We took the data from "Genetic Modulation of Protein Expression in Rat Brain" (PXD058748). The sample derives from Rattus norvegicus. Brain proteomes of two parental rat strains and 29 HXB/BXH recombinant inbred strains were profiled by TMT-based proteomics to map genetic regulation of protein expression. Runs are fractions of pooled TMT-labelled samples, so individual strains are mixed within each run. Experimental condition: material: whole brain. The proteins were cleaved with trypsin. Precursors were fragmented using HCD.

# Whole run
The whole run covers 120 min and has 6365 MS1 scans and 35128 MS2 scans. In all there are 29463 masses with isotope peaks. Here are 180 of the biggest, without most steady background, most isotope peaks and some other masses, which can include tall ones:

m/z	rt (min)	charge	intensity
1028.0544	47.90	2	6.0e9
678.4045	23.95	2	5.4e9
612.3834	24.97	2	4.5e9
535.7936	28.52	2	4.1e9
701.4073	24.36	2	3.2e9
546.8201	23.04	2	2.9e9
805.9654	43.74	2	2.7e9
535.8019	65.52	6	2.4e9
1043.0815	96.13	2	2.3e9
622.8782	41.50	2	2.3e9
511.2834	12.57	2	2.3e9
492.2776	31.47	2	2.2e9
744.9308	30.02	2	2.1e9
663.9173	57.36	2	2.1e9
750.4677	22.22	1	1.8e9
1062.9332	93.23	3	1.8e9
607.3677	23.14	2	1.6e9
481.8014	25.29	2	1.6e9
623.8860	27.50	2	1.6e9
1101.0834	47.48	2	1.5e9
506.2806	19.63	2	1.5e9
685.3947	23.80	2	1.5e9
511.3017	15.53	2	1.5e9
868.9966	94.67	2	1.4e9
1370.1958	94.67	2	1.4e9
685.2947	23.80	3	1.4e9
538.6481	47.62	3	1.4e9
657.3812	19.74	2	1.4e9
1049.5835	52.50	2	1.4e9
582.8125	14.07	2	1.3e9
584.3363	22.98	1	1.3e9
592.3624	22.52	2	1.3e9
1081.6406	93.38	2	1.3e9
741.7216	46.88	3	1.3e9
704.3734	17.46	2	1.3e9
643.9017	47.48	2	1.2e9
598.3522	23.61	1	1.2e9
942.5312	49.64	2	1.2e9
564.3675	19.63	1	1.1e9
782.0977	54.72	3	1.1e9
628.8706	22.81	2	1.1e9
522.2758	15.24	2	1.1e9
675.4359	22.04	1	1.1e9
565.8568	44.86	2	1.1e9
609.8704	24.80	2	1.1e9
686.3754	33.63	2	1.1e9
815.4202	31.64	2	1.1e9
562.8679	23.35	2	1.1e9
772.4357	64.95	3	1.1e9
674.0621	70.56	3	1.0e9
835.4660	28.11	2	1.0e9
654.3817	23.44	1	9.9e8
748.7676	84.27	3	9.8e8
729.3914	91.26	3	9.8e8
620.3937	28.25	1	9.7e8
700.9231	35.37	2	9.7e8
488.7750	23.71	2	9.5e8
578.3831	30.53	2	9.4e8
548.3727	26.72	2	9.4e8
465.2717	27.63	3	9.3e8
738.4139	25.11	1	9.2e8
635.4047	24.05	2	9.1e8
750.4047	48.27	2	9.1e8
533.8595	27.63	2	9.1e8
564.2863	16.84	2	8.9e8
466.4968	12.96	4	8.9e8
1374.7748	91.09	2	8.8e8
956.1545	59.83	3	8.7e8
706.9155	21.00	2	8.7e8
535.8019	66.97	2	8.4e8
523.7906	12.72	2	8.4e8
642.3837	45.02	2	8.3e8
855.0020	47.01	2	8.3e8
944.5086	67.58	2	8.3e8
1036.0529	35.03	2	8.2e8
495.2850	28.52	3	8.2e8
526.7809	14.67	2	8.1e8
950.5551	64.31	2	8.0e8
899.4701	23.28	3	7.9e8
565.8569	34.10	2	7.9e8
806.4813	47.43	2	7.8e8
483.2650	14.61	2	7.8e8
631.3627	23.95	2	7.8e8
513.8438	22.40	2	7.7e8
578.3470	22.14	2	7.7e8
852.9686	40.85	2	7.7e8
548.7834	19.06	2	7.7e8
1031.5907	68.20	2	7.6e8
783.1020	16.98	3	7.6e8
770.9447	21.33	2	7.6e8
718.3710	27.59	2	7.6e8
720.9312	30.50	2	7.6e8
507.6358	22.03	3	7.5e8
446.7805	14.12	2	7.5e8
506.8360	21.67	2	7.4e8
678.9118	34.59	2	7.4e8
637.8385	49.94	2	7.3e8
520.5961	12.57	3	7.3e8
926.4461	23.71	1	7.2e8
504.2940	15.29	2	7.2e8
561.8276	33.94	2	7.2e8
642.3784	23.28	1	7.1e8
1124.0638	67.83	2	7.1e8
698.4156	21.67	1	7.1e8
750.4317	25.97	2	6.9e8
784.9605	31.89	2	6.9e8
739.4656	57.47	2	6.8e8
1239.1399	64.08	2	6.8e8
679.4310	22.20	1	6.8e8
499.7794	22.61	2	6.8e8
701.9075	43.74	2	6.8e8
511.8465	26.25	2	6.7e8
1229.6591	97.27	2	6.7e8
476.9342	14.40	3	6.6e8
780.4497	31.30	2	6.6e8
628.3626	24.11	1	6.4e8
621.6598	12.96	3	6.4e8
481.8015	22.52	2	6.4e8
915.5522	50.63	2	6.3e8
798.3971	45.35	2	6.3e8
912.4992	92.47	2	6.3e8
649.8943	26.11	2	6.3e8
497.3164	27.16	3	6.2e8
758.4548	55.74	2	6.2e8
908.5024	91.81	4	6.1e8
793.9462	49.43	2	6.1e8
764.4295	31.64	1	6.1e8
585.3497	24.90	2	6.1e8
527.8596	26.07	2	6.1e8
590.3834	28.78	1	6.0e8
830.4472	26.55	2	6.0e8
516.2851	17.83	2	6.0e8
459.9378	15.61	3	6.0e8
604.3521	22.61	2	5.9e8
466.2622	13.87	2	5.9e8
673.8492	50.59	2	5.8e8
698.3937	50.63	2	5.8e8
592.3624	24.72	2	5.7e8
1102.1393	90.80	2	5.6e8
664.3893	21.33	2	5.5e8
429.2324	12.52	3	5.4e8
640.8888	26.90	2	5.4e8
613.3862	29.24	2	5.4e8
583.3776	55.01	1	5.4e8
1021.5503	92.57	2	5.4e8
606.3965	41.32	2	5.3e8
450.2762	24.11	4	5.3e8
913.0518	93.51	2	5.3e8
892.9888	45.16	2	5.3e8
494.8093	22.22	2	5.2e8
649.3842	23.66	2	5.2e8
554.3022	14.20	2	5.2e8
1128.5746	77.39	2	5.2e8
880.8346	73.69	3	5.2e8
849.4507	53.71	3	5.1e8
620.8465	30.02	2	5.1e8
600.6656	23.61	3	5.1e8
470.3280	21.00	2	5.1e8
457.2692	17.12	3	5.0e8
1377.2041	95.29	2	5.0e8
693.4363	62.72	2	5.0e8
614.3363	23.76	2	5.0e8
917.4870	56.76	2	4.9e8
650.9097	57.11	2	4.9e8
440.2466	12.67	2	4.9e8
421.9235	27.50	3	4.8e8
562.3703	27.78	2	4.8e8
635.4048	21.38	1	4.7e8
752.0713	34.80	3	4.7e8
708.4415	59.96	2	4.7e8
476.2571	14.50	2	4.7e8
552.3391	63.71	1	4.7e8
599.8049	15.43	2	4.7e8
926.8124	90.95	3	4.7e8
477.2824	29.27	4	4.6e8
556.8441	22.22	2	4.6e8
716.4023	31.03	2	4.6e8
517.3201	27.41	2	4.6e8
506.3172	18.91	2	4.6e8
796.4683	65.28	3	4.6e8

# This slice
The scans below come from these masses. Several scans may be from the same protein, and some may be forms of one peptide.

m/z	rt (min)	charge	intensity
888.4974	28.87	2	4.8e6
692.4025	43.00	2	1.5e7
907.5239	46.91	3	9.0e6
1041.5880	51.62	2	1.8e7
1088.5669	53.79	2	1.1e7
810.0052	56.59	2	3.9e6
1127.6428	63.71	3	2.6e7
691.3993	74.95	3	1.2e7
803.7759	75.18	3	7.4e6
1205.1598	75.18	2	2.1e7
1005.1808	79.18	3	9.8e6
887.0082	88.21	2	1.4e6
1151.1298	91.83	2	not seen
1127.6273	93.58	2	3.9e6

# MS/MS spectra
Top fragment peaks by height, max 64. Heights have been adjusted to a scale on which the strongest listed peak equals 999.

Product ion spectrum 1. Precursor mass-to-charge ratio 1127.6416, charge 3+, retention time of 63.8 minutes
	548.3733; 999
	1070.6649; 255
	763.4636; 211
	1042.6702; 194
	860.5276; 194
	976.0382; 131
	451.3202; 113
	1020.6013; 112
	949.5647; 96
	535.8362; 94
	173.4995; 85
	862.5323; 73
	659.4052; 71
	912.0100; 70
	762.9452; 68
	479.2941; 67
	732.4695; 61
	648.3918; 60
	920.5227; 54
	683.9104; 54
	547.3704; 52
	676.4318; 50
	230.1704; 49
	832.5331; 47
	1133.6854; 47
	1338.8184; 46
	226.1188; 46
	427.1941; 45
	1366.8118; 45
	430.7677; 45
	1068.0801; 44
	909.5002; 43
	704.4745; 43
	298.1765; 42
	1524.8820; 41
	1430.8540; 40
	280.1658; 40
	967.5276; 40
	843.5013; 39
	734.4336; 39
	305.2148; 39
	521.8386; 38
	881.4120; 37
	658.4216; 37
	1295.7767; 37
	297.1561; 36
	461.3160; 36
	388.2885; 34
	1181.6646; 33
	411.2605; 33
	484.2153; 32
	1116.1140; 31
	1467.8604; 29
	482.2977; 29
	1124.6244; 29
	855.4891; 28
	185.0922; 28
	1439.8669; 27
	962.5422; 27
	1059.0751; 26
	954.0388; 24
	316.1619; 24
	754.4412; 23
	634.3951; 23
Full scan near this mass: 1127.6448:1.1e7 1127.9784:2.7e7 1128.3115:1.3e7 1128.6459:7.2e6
Shortlist:
1. (+304.21)-RATVQPLPQATGPSNQPSLLASVSQPK(+304.21) (0.99)
Peak identities: PS internal (185.0922) | QP internal (226.1188) | PSL-H2O internal (280.1658) | PQA internal (297.1561) | PSL internal (298.1765) | tag ion (305.2148) | PSLL internal (411.2605) | PSNQ internal (427.1941) | b5^2 (430.7677) | y1 (451.3202) | b1 (461.3160) | b6^2 (479.2941) | PSLLA internal (482.2977) | b7^2 (535.8362) | y2 (548.3733) | b9^2 (648.3918) | y3-H2O (658.4216) | y3-NH3 (659.4052) | y3 (676.4318) | b10^2 (683.9104) | a4 (704.4745) | b4 (732.4695) | b11^2 (734.4336) | b12^2 (762.9452) | y4 (763.4636) | a5 (832.5331) | b5-NH3 (843.5013) | b5 (860.5276) | y5 (862.5323) | b15^2 (912.0100) | y6 (949.5647) | b16-NH3^2 (967.5276) | b16^2 (976.0382) | y7 (1020.6013) | a7 (1042.6702) | b18-H2O^2 (1059.0751) | b18^2 (1068.0801) | b7 (1070.6649) | b19-NH3^2 (1116.1140) | b19^2 (1124.6244) | y8 (1133.6854) | b9 (1295.7767) | a10 (1338.8184) | b10 (1366.8118) | y11 (1430.8540) | a11 (1439.8669) | b11 (1467.8604) | b12 (1524.8820)

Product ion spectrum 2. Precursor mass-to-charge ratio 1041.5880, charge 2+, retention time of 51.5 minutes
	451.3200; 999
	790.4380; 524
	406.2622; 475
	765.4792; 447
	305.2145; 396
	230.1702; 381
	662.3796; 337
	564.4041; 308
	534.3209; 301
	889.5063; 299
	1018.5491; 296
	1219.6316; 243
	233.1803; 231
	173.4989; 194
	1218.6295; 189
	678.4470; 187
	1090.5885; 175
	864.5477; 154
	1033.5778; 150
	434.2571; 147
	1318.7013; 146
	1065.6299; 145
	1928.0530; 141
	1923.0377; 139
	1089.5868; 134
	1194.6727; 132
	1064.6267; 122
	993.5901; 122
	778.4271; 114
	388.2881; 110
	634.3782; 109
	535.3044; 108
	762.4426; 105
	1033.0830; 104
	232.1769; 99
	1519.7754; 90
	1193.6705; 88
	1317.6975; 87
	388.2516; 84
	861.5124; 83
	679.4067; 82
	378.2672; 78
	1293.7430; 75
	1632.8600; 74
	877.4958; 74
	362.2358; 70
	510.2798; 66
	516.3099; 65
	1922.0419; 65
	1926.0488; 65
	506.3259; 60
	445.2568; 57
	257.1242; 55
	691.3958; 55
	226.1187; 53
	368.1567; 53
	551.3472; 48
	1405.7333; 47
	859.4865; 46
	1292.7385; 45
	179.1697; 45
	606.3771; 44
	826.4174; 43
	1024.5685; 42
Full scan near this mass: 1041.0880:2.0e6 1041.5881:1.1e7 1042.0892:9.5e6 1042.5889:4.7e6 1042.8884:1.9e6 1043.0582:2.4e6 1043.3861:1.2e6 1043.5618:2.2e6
Shortlist:
1. (+304.21)-TQQQVEAEVSNIK(+304.21) (0.99)
Peak identities: QQ internal (257.1242) | tag ion (305.2145) | a1 (378.2672) | b1 (406.2622) | y1 (451.3200) | a2 (506.3259) | b2-H2O (516.3099) | b2 (534.3209) | y2 (564.4041) | a3 (634.3782) | b3 (662.3796) | y3 (678.4470) | a4 (762.4426) | y4 (765.4792) | b4 (790.4380) | a5 (861.5124) | y5 (864.5477) | b5 (889.5063) | y6 (993.5901) | b6 (1018.5491) | parent-NH3^2 (1033.0830) | parent-NH3^2 iso1 (1033.5778) | y7 (1064.6267) | y7 iso1 (1065.6299) | b7 (1089.5868) | b7 iso1 (1090.5885) | y8 (1193.6705) | b8 (1218.6295) | b8 iso1 (1219.6316) | y9 (1292.7385) | b9 (1317.6975)

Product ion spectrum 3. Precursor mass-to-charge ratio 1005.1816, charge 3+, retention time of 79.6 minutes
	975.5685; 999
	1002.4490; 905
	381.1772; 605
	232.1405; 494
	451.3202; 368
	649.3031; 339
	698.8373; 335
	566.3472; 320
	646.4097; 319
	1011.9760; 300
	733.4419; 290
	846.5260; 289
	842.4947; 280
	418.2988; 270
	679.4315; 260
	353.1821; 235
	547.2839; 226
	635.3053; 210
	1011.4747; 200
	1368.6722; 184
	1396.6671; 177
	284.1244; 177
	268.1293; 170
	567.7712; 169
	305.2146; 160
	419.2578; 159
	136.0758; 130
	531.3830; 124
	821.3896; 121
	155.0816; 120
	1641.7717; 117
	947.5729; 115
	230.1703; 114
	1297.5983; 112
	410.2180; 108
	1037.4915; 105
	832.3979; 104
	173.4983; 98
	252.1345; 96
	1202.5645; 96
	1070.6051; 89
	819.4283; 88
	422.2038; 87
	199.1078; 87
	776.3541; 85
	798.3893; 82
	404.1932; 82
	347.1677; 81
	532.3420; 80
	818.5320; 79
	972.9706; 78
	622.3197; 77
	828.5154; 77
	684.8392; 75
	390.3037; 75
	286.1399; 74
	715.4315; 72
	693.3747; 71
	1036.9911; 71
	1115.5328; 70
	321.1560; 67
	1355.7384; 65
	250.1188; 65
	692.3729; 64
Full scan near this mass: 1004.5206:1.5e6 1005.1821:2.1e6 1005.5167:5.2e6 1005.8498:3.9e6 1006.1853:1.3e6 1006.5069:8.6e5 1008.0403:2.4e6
Shortlist:
1. (+304.21)-RNEDEEGYVPTSYVEVYLDK(+304.21) (0.99)
Peak identities: imm Y (136.0758) | PTS-H2O internal (268.1293) | PTS internal (286.1399) | tag ion (305.2146) | b4^2 (410.2180) | y1 (451.3202) | y2 (566.3472) | b7^2 (567.7712) | b8^2 (649.3031) | y3 (679.4315) | b9^2 (698.8373) | b4 (819.4283) | b12-H2O^2 (832.3979) | y4 (842.4947) | b15^2 (1036.9911) | b15^2 iso1 (1037.4915) | y6 (1070.6051) | b8 (1297.5983) | a9 (1368.6722) | b9 (1396.6671)

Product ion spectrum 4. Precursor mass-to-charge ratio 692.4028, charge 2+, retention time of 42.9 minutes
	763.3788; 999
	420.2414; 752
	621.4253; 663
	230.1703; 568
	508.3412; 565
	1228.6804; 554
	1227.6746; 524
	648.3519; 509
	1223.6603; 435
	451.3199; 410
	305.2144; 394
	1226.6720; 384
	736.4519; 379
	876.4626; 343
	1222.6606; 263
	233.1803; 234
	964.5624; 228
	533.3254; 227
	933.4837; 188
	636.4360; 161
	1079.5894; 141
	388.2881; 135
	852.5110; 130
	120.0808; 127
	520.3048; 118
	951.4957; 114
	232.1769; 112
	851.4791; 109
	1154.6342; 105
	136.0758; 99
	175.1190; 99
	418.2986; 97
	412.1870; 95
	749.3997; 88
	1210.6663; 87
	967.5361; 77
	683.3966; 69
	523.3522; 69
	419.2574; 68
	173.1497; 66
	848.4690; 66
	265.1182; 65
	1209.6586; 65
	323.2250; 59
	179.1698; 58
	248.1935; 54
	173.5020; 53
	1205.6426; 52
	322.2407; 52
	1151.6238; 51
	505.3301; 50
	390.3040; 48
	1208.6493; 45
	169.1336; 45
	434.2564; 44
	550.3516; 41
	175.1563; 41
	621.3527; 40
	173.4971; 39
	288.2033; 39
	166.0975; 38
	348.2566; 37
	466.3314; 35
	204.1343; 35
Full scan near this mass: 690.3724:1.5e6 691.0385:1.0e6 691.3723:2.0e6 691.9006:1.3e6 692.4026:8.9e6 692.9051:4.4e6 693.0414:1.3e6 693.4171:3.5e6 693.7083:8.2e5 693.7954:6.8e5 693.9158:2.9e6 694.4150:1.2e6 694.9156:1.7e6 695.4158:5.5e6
Shortlist:
1. (+304.21)-DLDDLGK(+304.21) (0.99)
Peak identities: tag ion (305.2144) | b1 (420.2414) | y1 (451.3199) | a2 (505.3301) | y2 (508.3412) | b2 (533.3254) | y3 (621.4253) | b3 (648.3519) | parent-H2O^2 (683.3966) | y4 (736.4519) | b4 (763.3788) | a5 (848.4690) | y5 (851.4791) | b5 (876.4626) | b6 (933.4837) | y6 (964.5624)

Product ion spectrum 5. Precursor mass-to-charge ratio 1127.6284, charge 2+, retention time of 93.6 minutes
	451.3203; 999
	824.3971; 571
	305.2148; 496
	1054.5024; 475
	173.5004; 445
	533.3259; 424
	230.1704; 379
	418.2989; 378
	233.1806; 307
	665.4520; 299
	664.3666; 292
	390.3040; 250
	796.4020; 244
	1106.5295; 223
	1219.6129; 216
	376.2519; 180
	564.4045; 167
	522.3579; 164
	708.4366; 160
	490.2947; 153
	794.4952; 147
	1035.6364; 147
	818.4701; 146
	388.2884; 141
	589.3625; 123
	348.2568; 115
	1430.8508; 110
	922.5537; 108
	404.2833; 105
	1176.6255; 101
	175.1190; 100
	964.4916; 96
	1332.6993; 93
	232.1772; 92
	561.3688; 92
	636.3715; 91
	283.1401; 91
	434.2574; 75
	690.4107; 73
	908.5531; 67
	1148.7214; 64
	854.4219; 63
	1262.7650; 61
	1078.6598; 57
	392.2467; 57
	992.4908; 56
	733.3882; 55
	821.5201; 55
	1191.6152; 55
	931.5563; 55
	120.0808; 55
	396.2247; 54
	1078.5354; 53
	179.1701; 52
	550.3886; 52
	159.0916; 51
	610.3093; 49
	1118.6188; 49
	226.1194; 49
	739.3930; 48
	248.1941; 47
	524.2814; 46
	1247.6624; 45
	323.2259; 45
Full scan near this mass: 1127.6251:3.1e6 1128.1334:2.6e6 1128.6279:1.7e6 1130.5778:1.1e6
Shortlist:
1. (+304.21)-IDMC(+57.02)PANILQETLK(+304.21) (0.99)
Peak identities: PAN internal (283.1401) | tag ion (305.2148) | a1 (390.3040) | PANI internal (396.2247) | b1 (418.2989) | y1 (451.3203) | b2 (533.3259) | y2 (564.4045) | a3 (636.3715) | b3 (664.3666) | y3 (665.4520) | y4 (794.4952) | a4 (796.4020) | b4 (824.3971) | y5 (922.5537) | a6 (964.4916) | b6 (992.4908) | y6 (1035.6364) | a7 (1078.5354) | b7 (1106.5295) | parent-H2O^2 (1118.6188) | y7 (1148.7214) | a8 (1191.6152) | b8 (1219.6129) | y8 (1262.7650) | b9 (1332.6993) | y10 (1430.8508)

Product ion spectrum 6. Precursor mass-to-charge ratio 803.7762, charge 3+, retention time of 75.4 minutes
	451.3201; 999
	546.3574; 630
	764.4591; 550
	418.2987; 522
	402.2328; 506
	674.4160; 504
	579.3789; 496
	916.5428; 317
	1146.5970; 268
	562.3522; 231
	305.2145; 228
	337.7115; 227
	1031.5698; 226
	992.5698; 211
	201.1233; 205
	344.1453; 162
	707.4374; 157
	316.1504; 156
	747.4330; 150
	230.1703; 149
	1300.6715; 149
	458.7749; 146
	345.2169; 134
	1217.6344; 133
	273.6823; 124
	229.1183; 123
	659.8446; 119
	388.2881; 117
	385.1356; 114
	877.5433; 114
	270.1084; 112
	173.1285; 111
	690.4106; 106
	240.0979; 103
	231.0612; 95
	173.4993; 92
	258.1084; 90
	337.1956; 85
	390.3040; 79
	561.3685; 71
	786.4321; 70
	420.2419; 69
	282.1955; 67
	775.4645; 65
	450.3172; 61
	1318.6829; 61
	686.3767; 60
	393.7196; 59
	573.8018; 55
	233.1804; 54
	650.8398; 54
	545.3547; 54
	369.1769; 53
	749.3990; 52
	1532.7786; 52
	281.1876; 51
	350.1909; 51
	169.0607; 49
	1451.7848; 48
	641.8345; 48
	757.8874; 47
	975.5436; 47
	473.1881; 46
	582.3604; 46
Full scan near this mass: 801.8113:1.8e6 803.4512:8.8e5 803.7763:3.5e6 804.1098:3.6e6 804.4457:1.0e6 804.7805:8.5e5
Shortlist:
1. (+304.21)-LQQELDDATVDLGQQK(+304.21) (0.99)
Peak identities: TV-CO internal (173.1285) | TV internal (201.1233) | LD internal (229.1183) | DD internal (231.0612) | QE-H2O internal (240.0979) | QE internal (258.1084) | tag ion (305.2145) | TVD internal (316.1504) | LDD internal (344.1453) | a1 (390.3040) | b1 (418.2987) | y1 (451.3201) | ELDD internal (473.1881) | b2 (546.3574) | y2-H2O (561.3685) | y2-NH3 (562.3522) | y2 (579.3789) | b3 (674.4160) | y3-NH3 (690.4106) | y3 (707.4374) | y4-NH3 (747.4330) | y4 (764.4591) | b4-NH3 (786.4321) | y5 (877.5433) | b5 (916.5428) | y6-NH3 (975.5436) | y6 (992.5698) | b6 (1031.5698) | b7 (1146.5970) | b8 (1217.6344) | b9-H2O (1300.6715) | b9 (1318.6829) | b11 (1532.7786)

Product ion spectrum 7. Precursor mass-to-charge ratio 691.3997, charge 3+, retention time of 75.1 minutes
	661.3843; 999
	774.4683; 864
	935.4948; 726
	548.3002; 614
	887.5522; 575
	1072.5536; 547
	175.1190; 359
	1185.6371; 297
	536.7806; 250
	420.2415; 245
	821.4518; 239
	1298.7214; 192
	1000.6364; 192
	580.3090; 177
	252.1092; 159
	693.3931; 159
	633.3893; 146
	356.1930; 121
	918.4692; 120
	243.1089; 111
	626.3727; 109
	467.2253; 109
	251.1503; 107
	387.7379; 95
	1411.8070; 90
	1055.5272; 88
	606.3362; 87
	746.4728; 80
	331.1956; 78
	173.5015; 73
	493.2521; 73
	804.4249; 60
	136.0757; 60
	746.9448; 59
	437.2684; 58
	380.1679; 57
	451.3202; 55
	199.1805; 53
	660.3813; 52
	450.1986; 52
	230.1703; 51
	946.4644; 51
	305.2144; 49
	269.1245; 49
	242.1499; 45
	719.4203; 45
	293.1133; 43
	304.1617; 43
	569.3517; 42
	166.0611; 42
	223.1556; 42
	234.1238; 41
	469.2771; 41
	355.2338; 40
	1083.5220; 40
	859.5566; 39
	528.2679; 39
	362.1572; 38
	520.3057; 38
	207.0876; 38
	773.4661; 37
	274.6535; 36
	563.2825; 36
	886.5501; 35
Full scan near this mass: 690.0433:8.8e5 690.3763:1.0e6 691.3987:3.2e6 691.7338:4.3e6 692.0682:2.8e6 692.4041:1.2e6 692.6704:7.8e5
Shortlist:
1. (+304.21)-DQLLLLHNQLLYER (0.99)
Peak identities: imm Y (136.0757) | y1 (175.1190) | LH-CO internal (223.1556) | QL internal (242.1499) | NQ internal (243.1089) | LH internal (251.1503) | HN internal (252.1092) | YE internal (293.1133) | y2 (304.1617) | tag ion (305.2144) | QLL internal (355.2338) | NQL internal (356.1930) | HNQ internal (380.1679) | b1 (420.2415) | y3-NH3 (450.1986) | y3 (467.2253) | NQLL internal (469.2771) | LHNQ internal (493.2521) | a2 (520.3057) | y8-NH3^2 (528.2679) | y8^2 (536.7806) | b2 (548.3002) | y4-NH3 (563.2825) | b7^2 (569.3517) | y4 (580.3090) | b8^2 (626.3727) | a3 (633.3893) | b3 (661.3843) | y5 (693.3931) | a4 (746.4728) | b10^2 (746.9448) | b4 (774.4683) | y6-NH3 (804.4249) | y6 (821.4518) | a5 (859.5566) | b5 (887.5522) | y7-NH3 (918.4692) | y7 (935.4948) | b6 (1000.6364) | y8-NH3 (1055.5272) | y8 (1072.5536) | y9 (1185.6371) | y10 (1298.7214) | y11 (1411.8070)

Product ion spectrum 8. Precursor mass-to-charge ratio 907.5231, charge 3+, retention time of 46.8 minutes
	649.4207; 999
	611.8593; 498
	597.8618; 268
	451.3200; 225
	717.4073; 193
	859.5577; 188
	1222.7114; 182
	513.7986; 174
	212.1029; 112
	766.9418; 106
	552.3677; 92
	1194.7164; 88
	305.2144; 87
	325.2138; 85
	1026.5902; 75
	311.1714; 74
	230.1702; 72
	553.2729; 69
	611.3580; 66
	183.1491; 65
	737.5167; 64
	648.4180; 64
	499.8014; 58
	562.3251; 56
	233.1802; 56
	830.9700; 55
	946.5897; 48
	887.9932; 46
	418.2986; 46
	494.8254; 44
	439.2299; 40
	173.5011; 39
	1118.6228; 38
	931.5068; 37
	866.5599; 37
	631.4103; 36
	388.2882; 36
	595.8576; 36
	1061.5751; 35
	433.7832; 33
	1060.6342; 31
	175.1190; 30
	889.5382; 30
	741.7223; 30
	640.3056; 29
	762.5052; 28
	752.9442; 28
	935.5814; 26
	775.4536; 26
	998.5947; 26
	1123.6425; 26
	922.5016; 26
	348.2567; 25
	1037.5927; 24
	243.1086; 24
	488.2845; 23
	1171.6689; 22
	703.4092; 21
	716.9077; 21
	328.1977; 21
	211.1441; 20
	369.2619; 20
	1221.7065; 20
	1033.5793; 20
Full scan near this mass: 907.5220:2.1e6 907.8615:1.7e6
Shortlist:
1. (+304.21)-K(+304.21)EC(+57.02)PVPNVQNSPIPTK(+304.21) (0.99)
Peak identities: PI-CO internal (183.1491) | PI internal (211.1441) | PN internal (212.1029) | QN internal (243.1086) | tag ion (305.2144) | VPN internal (311.1714) | y3^2 (325.2138) | b1^2 (369.2619) | b2^2 (433.7832) | PNVQ internal (439.2299) | y1 (451.3200) | b3^2 (513.7986) | y2 (552.3677) | PNVQN internal (553.2729) | b4^2 (562.3251) | b5^2 (611.8593) | y3-H2O (631.4103) | PNVQNS internal (640.3056) | y3 (649.4207) | b7^2 (717.4073) | b1 (737.5167) | y4 (762.5052) | b8^2 (766.9418) | b9^2 (830.9700) | y5 (859.5577) | b2 (866.5599) | b10^2 (887.9932) | b11-H2O^2 (922.5016) | b11^2 (931.5068) | y6 (946.5897) | a3 (998.5947) | b3 (1026.5902) | y7 (1060.6342) | b4 (1123.6425) | y8-NH3 (1171.6689) | a5 (1194.7164) | b5 (1222.7114)

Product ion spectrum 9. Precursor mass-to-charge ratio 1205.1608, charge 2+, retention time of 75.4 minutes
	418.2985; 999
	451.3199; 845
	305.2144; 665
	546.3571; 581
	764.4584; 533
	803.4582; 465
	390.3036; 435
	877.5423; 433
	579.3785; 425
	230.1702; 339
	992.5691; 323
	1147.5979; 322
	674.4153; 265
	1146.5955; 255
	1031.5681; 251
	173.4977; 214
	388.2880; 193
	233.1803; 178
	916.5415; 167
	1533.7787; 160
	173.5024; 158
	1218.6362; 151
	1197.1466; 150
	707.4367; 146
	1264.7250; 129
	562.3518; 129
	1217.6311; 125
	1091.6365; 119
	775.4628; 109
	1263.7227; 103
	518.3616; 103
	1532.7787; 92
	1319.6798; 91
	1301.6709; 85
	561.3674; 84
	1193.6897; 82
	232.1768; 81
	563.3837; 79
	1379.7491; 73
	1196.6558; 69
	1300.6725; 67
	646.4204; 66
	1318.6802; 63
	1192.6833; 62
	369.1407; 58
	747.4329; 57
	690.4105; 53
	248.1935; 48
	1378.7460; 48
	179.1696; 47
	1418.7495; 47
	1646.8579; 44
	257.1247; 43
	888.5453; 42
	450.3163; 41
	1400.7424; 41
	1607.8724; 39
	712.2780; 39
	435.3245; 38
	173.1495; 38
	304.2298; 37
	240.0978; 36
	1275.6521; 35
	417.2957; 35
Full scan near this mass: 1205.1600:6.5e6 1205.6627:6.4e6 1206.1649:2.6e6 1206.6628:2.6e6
Same neutral mass as scan 6, at another charge and at about the same time. Recurring here: that scan's b9, b11, y1, y2, y3, y4, y5 and y6.
Shortlist:
1. (+304.21)-LQQELDDATVDLGQQK(+304.21) (0.99)
Peak identities: QQ internal (257.1247) | tag ion (305.2144) | a1 (390.3036) | b1 (418.2985) | y1 (451.3199) | a2 (518.3616) | b2 (546.3571) | y2-H2O (561.3674) | y2-NH3 (562.3518) | y2 (579.3785) | a3 (646.4204) | b3 (674.4153) | y3-NH3 (690.4105) | y3 (707.4367) | y4-NH3 (747.4329) | y4 (764.4584) | a4 (775.4628) | b4 (803.4582) | y5 (877.5423) | a5 (888.5453) | b5 (916.5415) | y6 (992.5691) | b6 (1031.5681) | y7 (1091.6365) | b7 (1146.5955) | b7 iso1 (1147.5979) | y8 (1192.6833) | y8 iso1 (1193.6897) | parent-NH3^2 (1196.6558) | b8 (1217.6311) | b8 iso1 (1218.6362) | y9 (1263.7227) | y9 iso1 (1264.7250) | b9-H2O (1300.6725) | b9-H2O iso1 (1301.6709) | b9 (1318.6802) | b9 iso1 (1319.6798) | y10 (1378.7460) | y10 iso1 (1379.7491) | b11 (1532.7787) | b11 iso1 (1533.7787)

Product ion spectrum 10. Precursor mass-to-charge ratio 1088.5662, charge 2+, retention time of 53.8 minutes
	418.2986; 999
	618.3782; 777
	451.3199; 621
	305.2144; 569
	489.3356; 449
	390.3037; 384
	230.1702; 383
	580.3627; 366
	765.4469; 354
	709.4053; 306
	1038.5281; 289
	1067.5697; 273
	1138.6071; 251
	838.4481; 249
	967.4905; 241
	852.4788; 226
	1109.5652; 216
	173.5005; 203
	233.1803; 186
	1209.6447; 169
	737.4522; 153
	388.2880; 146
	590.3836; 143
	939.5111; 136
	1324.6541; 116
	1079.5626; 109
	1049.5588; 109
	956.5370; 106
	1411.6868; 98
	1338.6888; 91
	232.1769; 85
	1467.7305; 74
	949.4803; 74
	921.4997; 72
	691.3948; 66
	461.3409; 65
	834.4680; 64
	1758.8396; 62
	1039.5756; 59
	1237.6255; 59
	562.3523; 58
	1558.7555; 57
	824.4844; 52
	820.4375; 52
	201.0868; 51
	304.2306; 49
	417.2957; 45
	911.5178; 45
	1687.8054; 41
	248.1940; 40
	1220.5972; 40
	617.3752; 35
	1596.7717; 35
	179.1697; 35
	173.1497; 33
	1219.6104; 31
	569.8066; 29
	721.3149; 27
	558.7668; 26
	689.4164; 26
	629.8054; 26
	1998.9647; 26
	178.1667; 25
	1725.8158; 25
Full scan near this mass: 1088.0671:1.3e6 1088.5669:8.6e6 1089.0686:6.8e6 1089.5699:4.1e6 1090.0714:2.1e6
Shortlist:
1. (+304.21)-LAEFSSQAAEEEEK(+304.21) (0.99)
Peak identities: AE internal (201.0868) | tag ion (305.2144) | a1 (390.3037) | b1 (418.2986) | y1 (451.3199) | a2 (461.3409) | b2 (489.3356) | y2-H2O (562.3523) | y2 (580.3627) | a3 (590.3836) | b3 (618.3782) | y3-H2O (691.3948) | y3 (709.4053) | a4 (737.4522) | b4 (765.4469) | y4-H2O (820.4375) | a5 (824.4844) | b5-H2O (834.4680) | y4 (838.4481) | b5 (852.4788) | a6 (911.5178) | b6-H2O (921.4997) | b6 (939.5111) | y5-H2O (949.4803) | y5 (967.4905) | y6 (1038.5281) | a7 (1039.5756) | b7-H2O (1049.5588) | b7 (1067.5697) | parent-H2O^2 (1079.5626) | y7 (1109.5652) | b8 (1138.6071) | b9 (1209.6447) | y8-H2O (1219.6104) | y8-NH3 (1220.5972) | y8 (1237.6255) | y9 (1324.6541) | b10 (1338.6888) | y10 (1411.6868) | b11 (1467.7305) | y11 (1558.7555) | b12 (1596.7717) | y12 (1687.8054) | b13 (1725.8158) | y13 (1758.8396)

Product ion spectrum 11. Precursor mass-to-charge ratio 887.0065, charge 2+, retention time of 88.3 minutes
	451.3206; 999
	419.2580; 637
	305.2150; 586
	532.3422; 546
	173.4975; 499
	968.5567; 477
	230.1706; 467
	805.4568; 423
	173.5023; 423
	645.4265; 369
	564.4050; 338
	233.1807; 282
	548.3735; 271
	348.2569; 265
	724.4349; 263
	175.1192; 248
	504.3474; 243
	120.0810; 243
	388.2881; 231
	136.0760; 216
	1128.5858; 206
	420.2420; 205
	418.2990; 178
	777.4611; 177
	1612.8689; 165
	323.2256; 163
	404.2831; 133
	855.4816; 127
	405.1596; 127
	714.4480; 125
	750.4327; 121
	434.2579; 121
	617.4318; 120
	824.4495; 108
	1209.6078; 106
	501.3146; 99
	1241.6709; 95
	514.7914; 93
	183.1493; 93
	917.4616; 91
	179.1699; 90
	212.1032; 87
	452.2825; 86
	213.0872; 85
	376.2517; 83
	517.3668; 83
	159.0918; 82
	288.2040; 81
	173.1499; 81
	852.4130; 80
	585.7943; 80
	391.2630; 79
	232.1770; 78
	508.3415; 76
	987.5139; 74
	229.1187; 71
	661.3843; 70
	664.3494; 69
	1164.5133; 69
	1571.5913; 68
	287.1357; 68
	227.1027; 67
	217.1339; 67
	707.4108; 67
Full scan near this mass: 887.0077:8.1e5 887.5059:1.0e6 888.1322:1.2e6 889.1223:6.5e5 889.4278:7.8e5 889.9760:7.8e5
Shortlist:
1. (+304.21)-NLLC(+57.02)PFC(+57.02)LK(+304.21) (0.99)
Peak identities: imm F (120.0810) | tag ion (305.2150) | a1 (391.2630) | C(+57.02)PF internal (405.1596) | b1 (419.2580) | y1 (451.3206) | a2 (504.3474) | b2 (532.3422) | y2 (564.4050) | a3 (617.4318) | b3 (645.4265) | y3-NH3 (707.4108) | y3 (724.4349) | a4 (777.4611) | b4 (805.4568) | y5 (968.5567) | y6 (1128.5858) | b7 (1209.6078) | y7 (1241.6709)

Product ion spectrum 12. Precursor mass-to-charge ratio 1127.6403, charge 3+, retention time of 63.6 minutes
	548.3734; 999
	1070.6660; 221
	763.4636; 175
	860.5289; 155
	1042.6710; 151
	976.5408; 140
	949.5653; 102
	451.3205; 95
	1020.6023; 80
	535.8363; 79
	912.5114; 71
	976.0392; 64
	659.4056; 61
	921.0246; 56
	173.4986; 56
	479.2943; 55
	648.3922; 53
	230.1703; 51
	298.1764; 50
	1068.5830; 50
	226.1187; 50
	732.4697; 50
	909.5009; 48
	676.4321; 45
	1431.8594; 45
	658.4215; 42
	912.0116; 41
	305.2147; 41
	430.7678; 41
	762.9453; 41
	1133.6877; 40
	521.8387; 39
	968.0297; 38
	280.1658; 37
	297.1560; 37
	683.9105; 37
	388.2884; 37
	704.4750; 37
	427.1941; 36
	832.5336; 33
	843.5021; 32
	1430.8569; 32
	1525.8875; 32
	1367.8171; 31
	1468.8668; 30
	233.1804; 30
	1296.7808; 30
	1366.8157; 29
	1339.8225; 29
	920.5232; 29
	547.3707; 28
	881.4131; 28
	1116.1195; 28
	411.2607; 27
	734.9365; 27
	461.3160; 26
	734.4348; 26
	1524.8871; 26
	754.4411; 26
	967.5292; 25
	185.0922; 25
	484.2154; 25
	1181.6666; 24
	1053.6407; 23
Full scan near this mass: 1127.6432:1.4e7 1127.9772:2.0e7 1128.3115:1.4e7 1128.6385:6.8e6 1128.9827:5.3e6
The same precursor as scan 1 and at about the same time. The peaks in common include that scan's y1, y2, y3, y4, y6, y7, y8 and y11.
Shortlist:
1. (+304.21)-RATVQPLPQATGPSNQPSLLASVSQPK(+304.21) (0.99)
Peak identities: PS internal (185.0922) | QP internal (226.1187) | PSL-H2O internal (280.1658) | PQA internal (297.1560) | PSL internal (298.1764) | tag ion (305.2147) | PSLL internal (411.2607) | PSNQ internal (427.1941) | b5^2 (430.7678) | y1 (451.3205) | b1 (461.3160) | b6^2 (479.2943) | b7^2 (535.8363) | y2 (548.3734) | b9^2 (648.3922) | y3-H2O (658.4215) | y3-NH3 (659.4056) | y3 (676.4321) | b10^2 (683.9105) | a4 (704.4750) | b4 (732.4697) | b11^2 (734.4348) | b11^2 iso1 (734.9365) | b12^2 (762.9453) | y4 (763.4636) | a5 (832.5336) | b5-NH3 (843.5021) | b5 (860.5289) | b15^2 (912.0116) | b15^2 iso1 (912.5114) | y6 (949.5653) | b16-NH3^2 (967.5292) | b16-NH3^2 iso1 (968.0297) | b16^2 (976.0392) | b16^2 iso1 (976.5408) | y7 (1020.6023) | a7 (1042.6710) | b7-NH3 (1053.6407) | b7 (1070.6660) | b19-NH3^2 (1116.1195) | y8 (1133.6877) | b10 (1366.8157) | b10 iso1 (1367.8171) | y11 (1430.8569) | y11 iso1 (1431.8594) | b12 (1524.8871) | b12 iso1 (1525.8875)

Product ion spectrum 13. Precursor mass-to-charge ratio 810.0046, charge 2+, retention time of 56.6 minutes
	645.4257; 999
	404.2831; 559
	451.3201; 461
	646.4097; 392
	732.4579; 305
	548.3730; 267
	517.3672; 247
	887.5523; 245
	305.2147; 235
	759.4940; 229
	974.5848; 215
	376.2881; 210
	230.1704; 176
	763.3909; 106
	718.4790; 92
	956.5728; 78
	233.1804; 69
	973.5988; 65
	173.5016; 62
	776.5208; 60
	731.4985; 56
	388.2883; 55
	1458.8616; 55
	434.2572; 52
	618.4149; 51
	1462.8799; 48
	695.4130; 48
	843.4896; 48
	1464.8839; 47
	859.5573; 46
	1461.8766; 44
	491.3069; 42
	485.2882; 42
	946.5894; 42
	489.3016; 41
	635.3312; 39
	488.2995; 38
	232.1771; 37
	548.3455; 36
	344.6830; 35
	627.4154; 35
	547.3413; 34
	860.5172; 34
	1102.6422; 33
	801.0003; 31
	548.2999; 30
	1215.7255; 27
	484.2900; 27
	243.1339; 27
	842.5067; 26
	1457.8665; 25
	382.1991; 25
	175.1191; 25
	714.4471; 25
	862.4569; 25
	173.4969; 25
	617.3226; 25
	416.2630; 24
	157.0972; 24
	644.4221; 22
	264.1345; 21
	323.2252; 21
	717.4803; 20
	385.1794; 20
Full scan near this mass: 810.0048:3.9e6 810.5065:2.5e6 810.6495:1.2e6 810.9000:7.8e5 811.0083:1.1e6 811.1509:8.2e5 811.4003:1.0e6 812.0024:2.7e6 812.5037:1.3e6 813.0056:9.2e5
Shortlist:
1. (+304.21)-VLELQSPPK(+304.21) (0.99)
Peak identities: LE internal (243.1339) | tag ion (305.2147) | a1 (376.2881) | b1 (404.2831) | y1 (451.3201) | b2 (517.3672) | y2 (548.3730) | a3 (618.4149) | y3-H2O (627.4154) | y3 (645.4257) | b3 (646.4097) | y4-H2O (714.4471) | a4 (731.4985) | y4 (732.4579) | b4 (759.4940) | parent-H2O^2 (801.0003) | y5-H2O (842.5067) | y5-NH3 (843.4896) | a5 (859.5573) | y5 (860.5172) | b5 (887.5523) | a6 (946.5894) | b6-H2O (956.5728) | y6 (973.5988) | b6 (974.5848) | y7 (1102.6422) | y8 (1215.7255)

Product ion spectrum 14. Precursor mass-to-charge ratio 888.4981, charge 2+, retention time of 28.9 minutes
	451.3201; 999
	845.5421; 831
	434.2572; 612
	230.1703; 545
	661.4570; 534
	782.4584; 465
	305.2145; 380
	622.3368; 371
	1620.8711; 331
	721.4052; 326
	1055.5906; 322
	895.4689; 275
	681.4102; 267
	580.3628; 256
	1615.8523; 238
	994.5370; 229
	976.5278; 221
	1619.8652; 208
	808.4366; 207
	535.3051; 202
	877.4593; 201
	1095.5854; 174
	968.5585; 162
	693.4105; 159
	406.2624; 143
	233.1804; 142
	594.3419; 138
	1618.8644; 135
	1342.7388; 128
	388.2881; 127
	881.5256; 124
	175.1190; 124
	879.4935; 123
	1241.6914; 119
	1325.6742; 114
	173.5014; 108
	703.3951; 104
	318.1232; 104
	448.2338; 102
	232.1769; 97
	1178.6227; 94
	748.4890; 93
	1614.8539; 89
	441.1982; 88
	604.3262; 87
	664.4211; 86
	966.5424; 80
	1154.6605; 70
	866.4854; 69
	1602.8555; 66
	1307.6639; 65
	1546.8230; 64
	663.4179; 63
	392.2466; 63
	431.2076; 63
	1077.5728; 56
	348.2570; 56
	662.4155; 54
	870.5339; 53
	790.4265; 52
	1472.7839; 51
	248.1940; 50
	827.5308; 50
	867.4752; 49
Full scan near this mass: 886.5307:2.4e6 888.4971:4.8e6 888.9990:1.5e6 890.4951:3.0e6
Shortlist:
1. (+304.21)-ETSVSSVTTEK(+304.21) (0.99)
Peak identities: tag ion (305.2145) | a1 (406.2624) | b1 (434.2572) | y1 (451.3201) | b2 (535.3051) | y2 (580.3628) | a3 (594.3419) | b3-H2O (604.3262) | b3 (622.3368) | y3 (681.4102) | a4 (693.4105) | b4-H2O (703.3951) | b4 (721.4052) | y4 (782.4584) | b5-H2O (790.4265) | b5 (808.4366) | a6 (867.4752) | b6-H2O (877.4593) | parent-H2O^2 (879.4935) | y5 (881.5256) | b6 (895.4689) | a7 (966.5424) | y6 (968.5585) | b7-H2O (976.5278) | b7 (994.5370) | y7 (1055.5906) | b8-H2O (1077.5728) | b8 (1095.5854) | y8 (1154.6605) | b9-H2O (1178.6227) | y9 (1241.6914) | b10-H2O (1307.6639) | b10 (1325.6742) | y10 (1342.7388)

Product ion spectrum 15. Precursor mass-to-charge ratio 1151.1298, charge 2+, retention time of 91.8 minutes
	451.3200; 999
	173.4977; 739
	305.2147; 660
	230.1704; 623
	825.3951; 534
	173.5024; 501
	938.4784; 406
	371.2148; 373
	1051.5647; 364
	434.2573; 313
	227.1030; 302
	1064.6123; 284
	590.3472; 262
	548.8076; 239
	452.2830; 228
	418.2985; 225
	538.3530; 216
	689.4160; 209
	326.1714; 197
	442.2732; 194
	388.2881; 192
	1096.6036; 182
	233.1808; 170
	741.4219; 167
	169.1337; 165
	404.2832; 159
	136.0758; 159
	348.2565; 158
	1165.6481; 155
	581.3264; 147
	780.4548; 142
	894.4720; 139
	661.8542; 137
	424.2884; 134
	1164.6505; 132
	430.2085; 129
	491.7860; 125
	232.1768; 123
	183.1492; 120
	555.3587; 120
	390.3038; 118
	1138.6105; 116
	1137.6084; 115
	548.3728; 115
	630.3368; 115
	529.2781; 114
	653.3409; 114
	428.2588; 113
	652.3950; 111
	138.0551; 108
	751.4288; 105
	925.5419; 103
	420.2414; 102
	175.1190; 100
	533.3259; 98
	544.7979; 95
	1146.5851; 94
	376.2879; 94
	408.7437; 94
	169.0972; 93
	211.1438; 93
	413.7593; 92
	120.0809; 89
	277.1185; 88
Shortlist:
1. (+304.21)-FEEDLLLLEDQNSK(+304.21) (0.99)
Peak identities: imm F (120.0809) | tag ion (305.2147) | a1 (424.2884) | y1 (451.3200) | b1 (452.2830) | y2 (538.3530) | b2 (581.3264) | y3 (652.3950) | y4 (780.4548) | b4 (825.3951) | b5 (938.4784) | b6 (1051.5647) | y7 (1137.6084) | y7 iso1 (1138.6105) | b7 (1164.6505) | b7 iso1 (1165.6481)

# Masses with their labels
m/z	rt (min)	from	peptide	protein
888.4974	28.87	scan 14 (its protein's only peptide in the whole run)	(+304.21)-ETSVSSVTTEK(+304.21)	Wnk3 (rests on one peptide)
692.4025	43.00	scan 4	(+304.21)-DLDDLGK(+304.21)	Unc13c
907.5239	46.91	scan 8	(+304.21)-K(+304.21)EC(+57.02)PVPNVQNSPIPTK(+304.21)	Aak1
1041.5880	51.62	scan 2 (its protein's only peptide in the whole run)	(+304.21)-TQQQVEAEVSNIK(+304.21)	Cops7b (rests on one peptide)
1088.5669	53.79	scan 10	(+304.21)-LAEFSSQAAEEEEK(+304.21)	Myh14
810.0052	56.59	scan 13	(+304.21)-VLELQSPPK(+304.21)	Unc13c
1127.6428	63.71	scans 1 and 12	(+304.21)-RATVQPLPQATGPSNQPSLLASVSQPK(+304.21)	Aak1
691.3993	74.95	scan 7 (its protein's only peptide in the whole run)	(+304.21)-DQLLLLHNQLLYER	Tsc1 (rests on one peptide)
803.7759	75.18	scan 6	(+304.21)-LQQELDDATVDLGQQK(+304.21)	Myh14
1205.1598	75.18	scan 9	(+304.21)-LQQELDDATVDLGQQK(+304.21)	Myh14
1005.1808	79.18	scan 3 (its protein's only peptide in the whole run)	(+304.21)-RNEDEEGYVPTSYVEVYLDK(+304.21)	Fnbp1 (rests on one peptide)
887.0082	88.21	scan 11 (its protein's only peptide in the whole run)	(+304.21)-NLLC(+57.02)PFC(+57.02)LK(+304.21)	Zfp280c (rests on one peptide)
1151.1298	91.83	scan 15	(+304.21)-FEEDLLLLEDQNSK(+304.21)	Myh14
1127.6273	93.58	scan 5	(+304.21)-IDMC(+57.02)PANILQETLK(+304.21)	Gtpbp1

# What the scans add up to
- Scans 1, 8 and 12: 2 peptides of AP2-associated protein kinase 1 (Aak1, P0C1X8). These scans cover residues 316-331 and 392-418 of its 962 residues.
- Scans 4 and 13: 2 peptides of Protein unc-13 homolog C (Unc13c, Q62770). These scans cover residues 684-690 and 1519-1527 of its 2204 residues.
- Scans 6, 9, 10 and 15: 3 peptides of Myosin heavy chain 14 (Myh14, A0A8I6A9A3). These scans cover residues 1045-1058, 1070-1083 and 1487-1502 of its 2041 residues.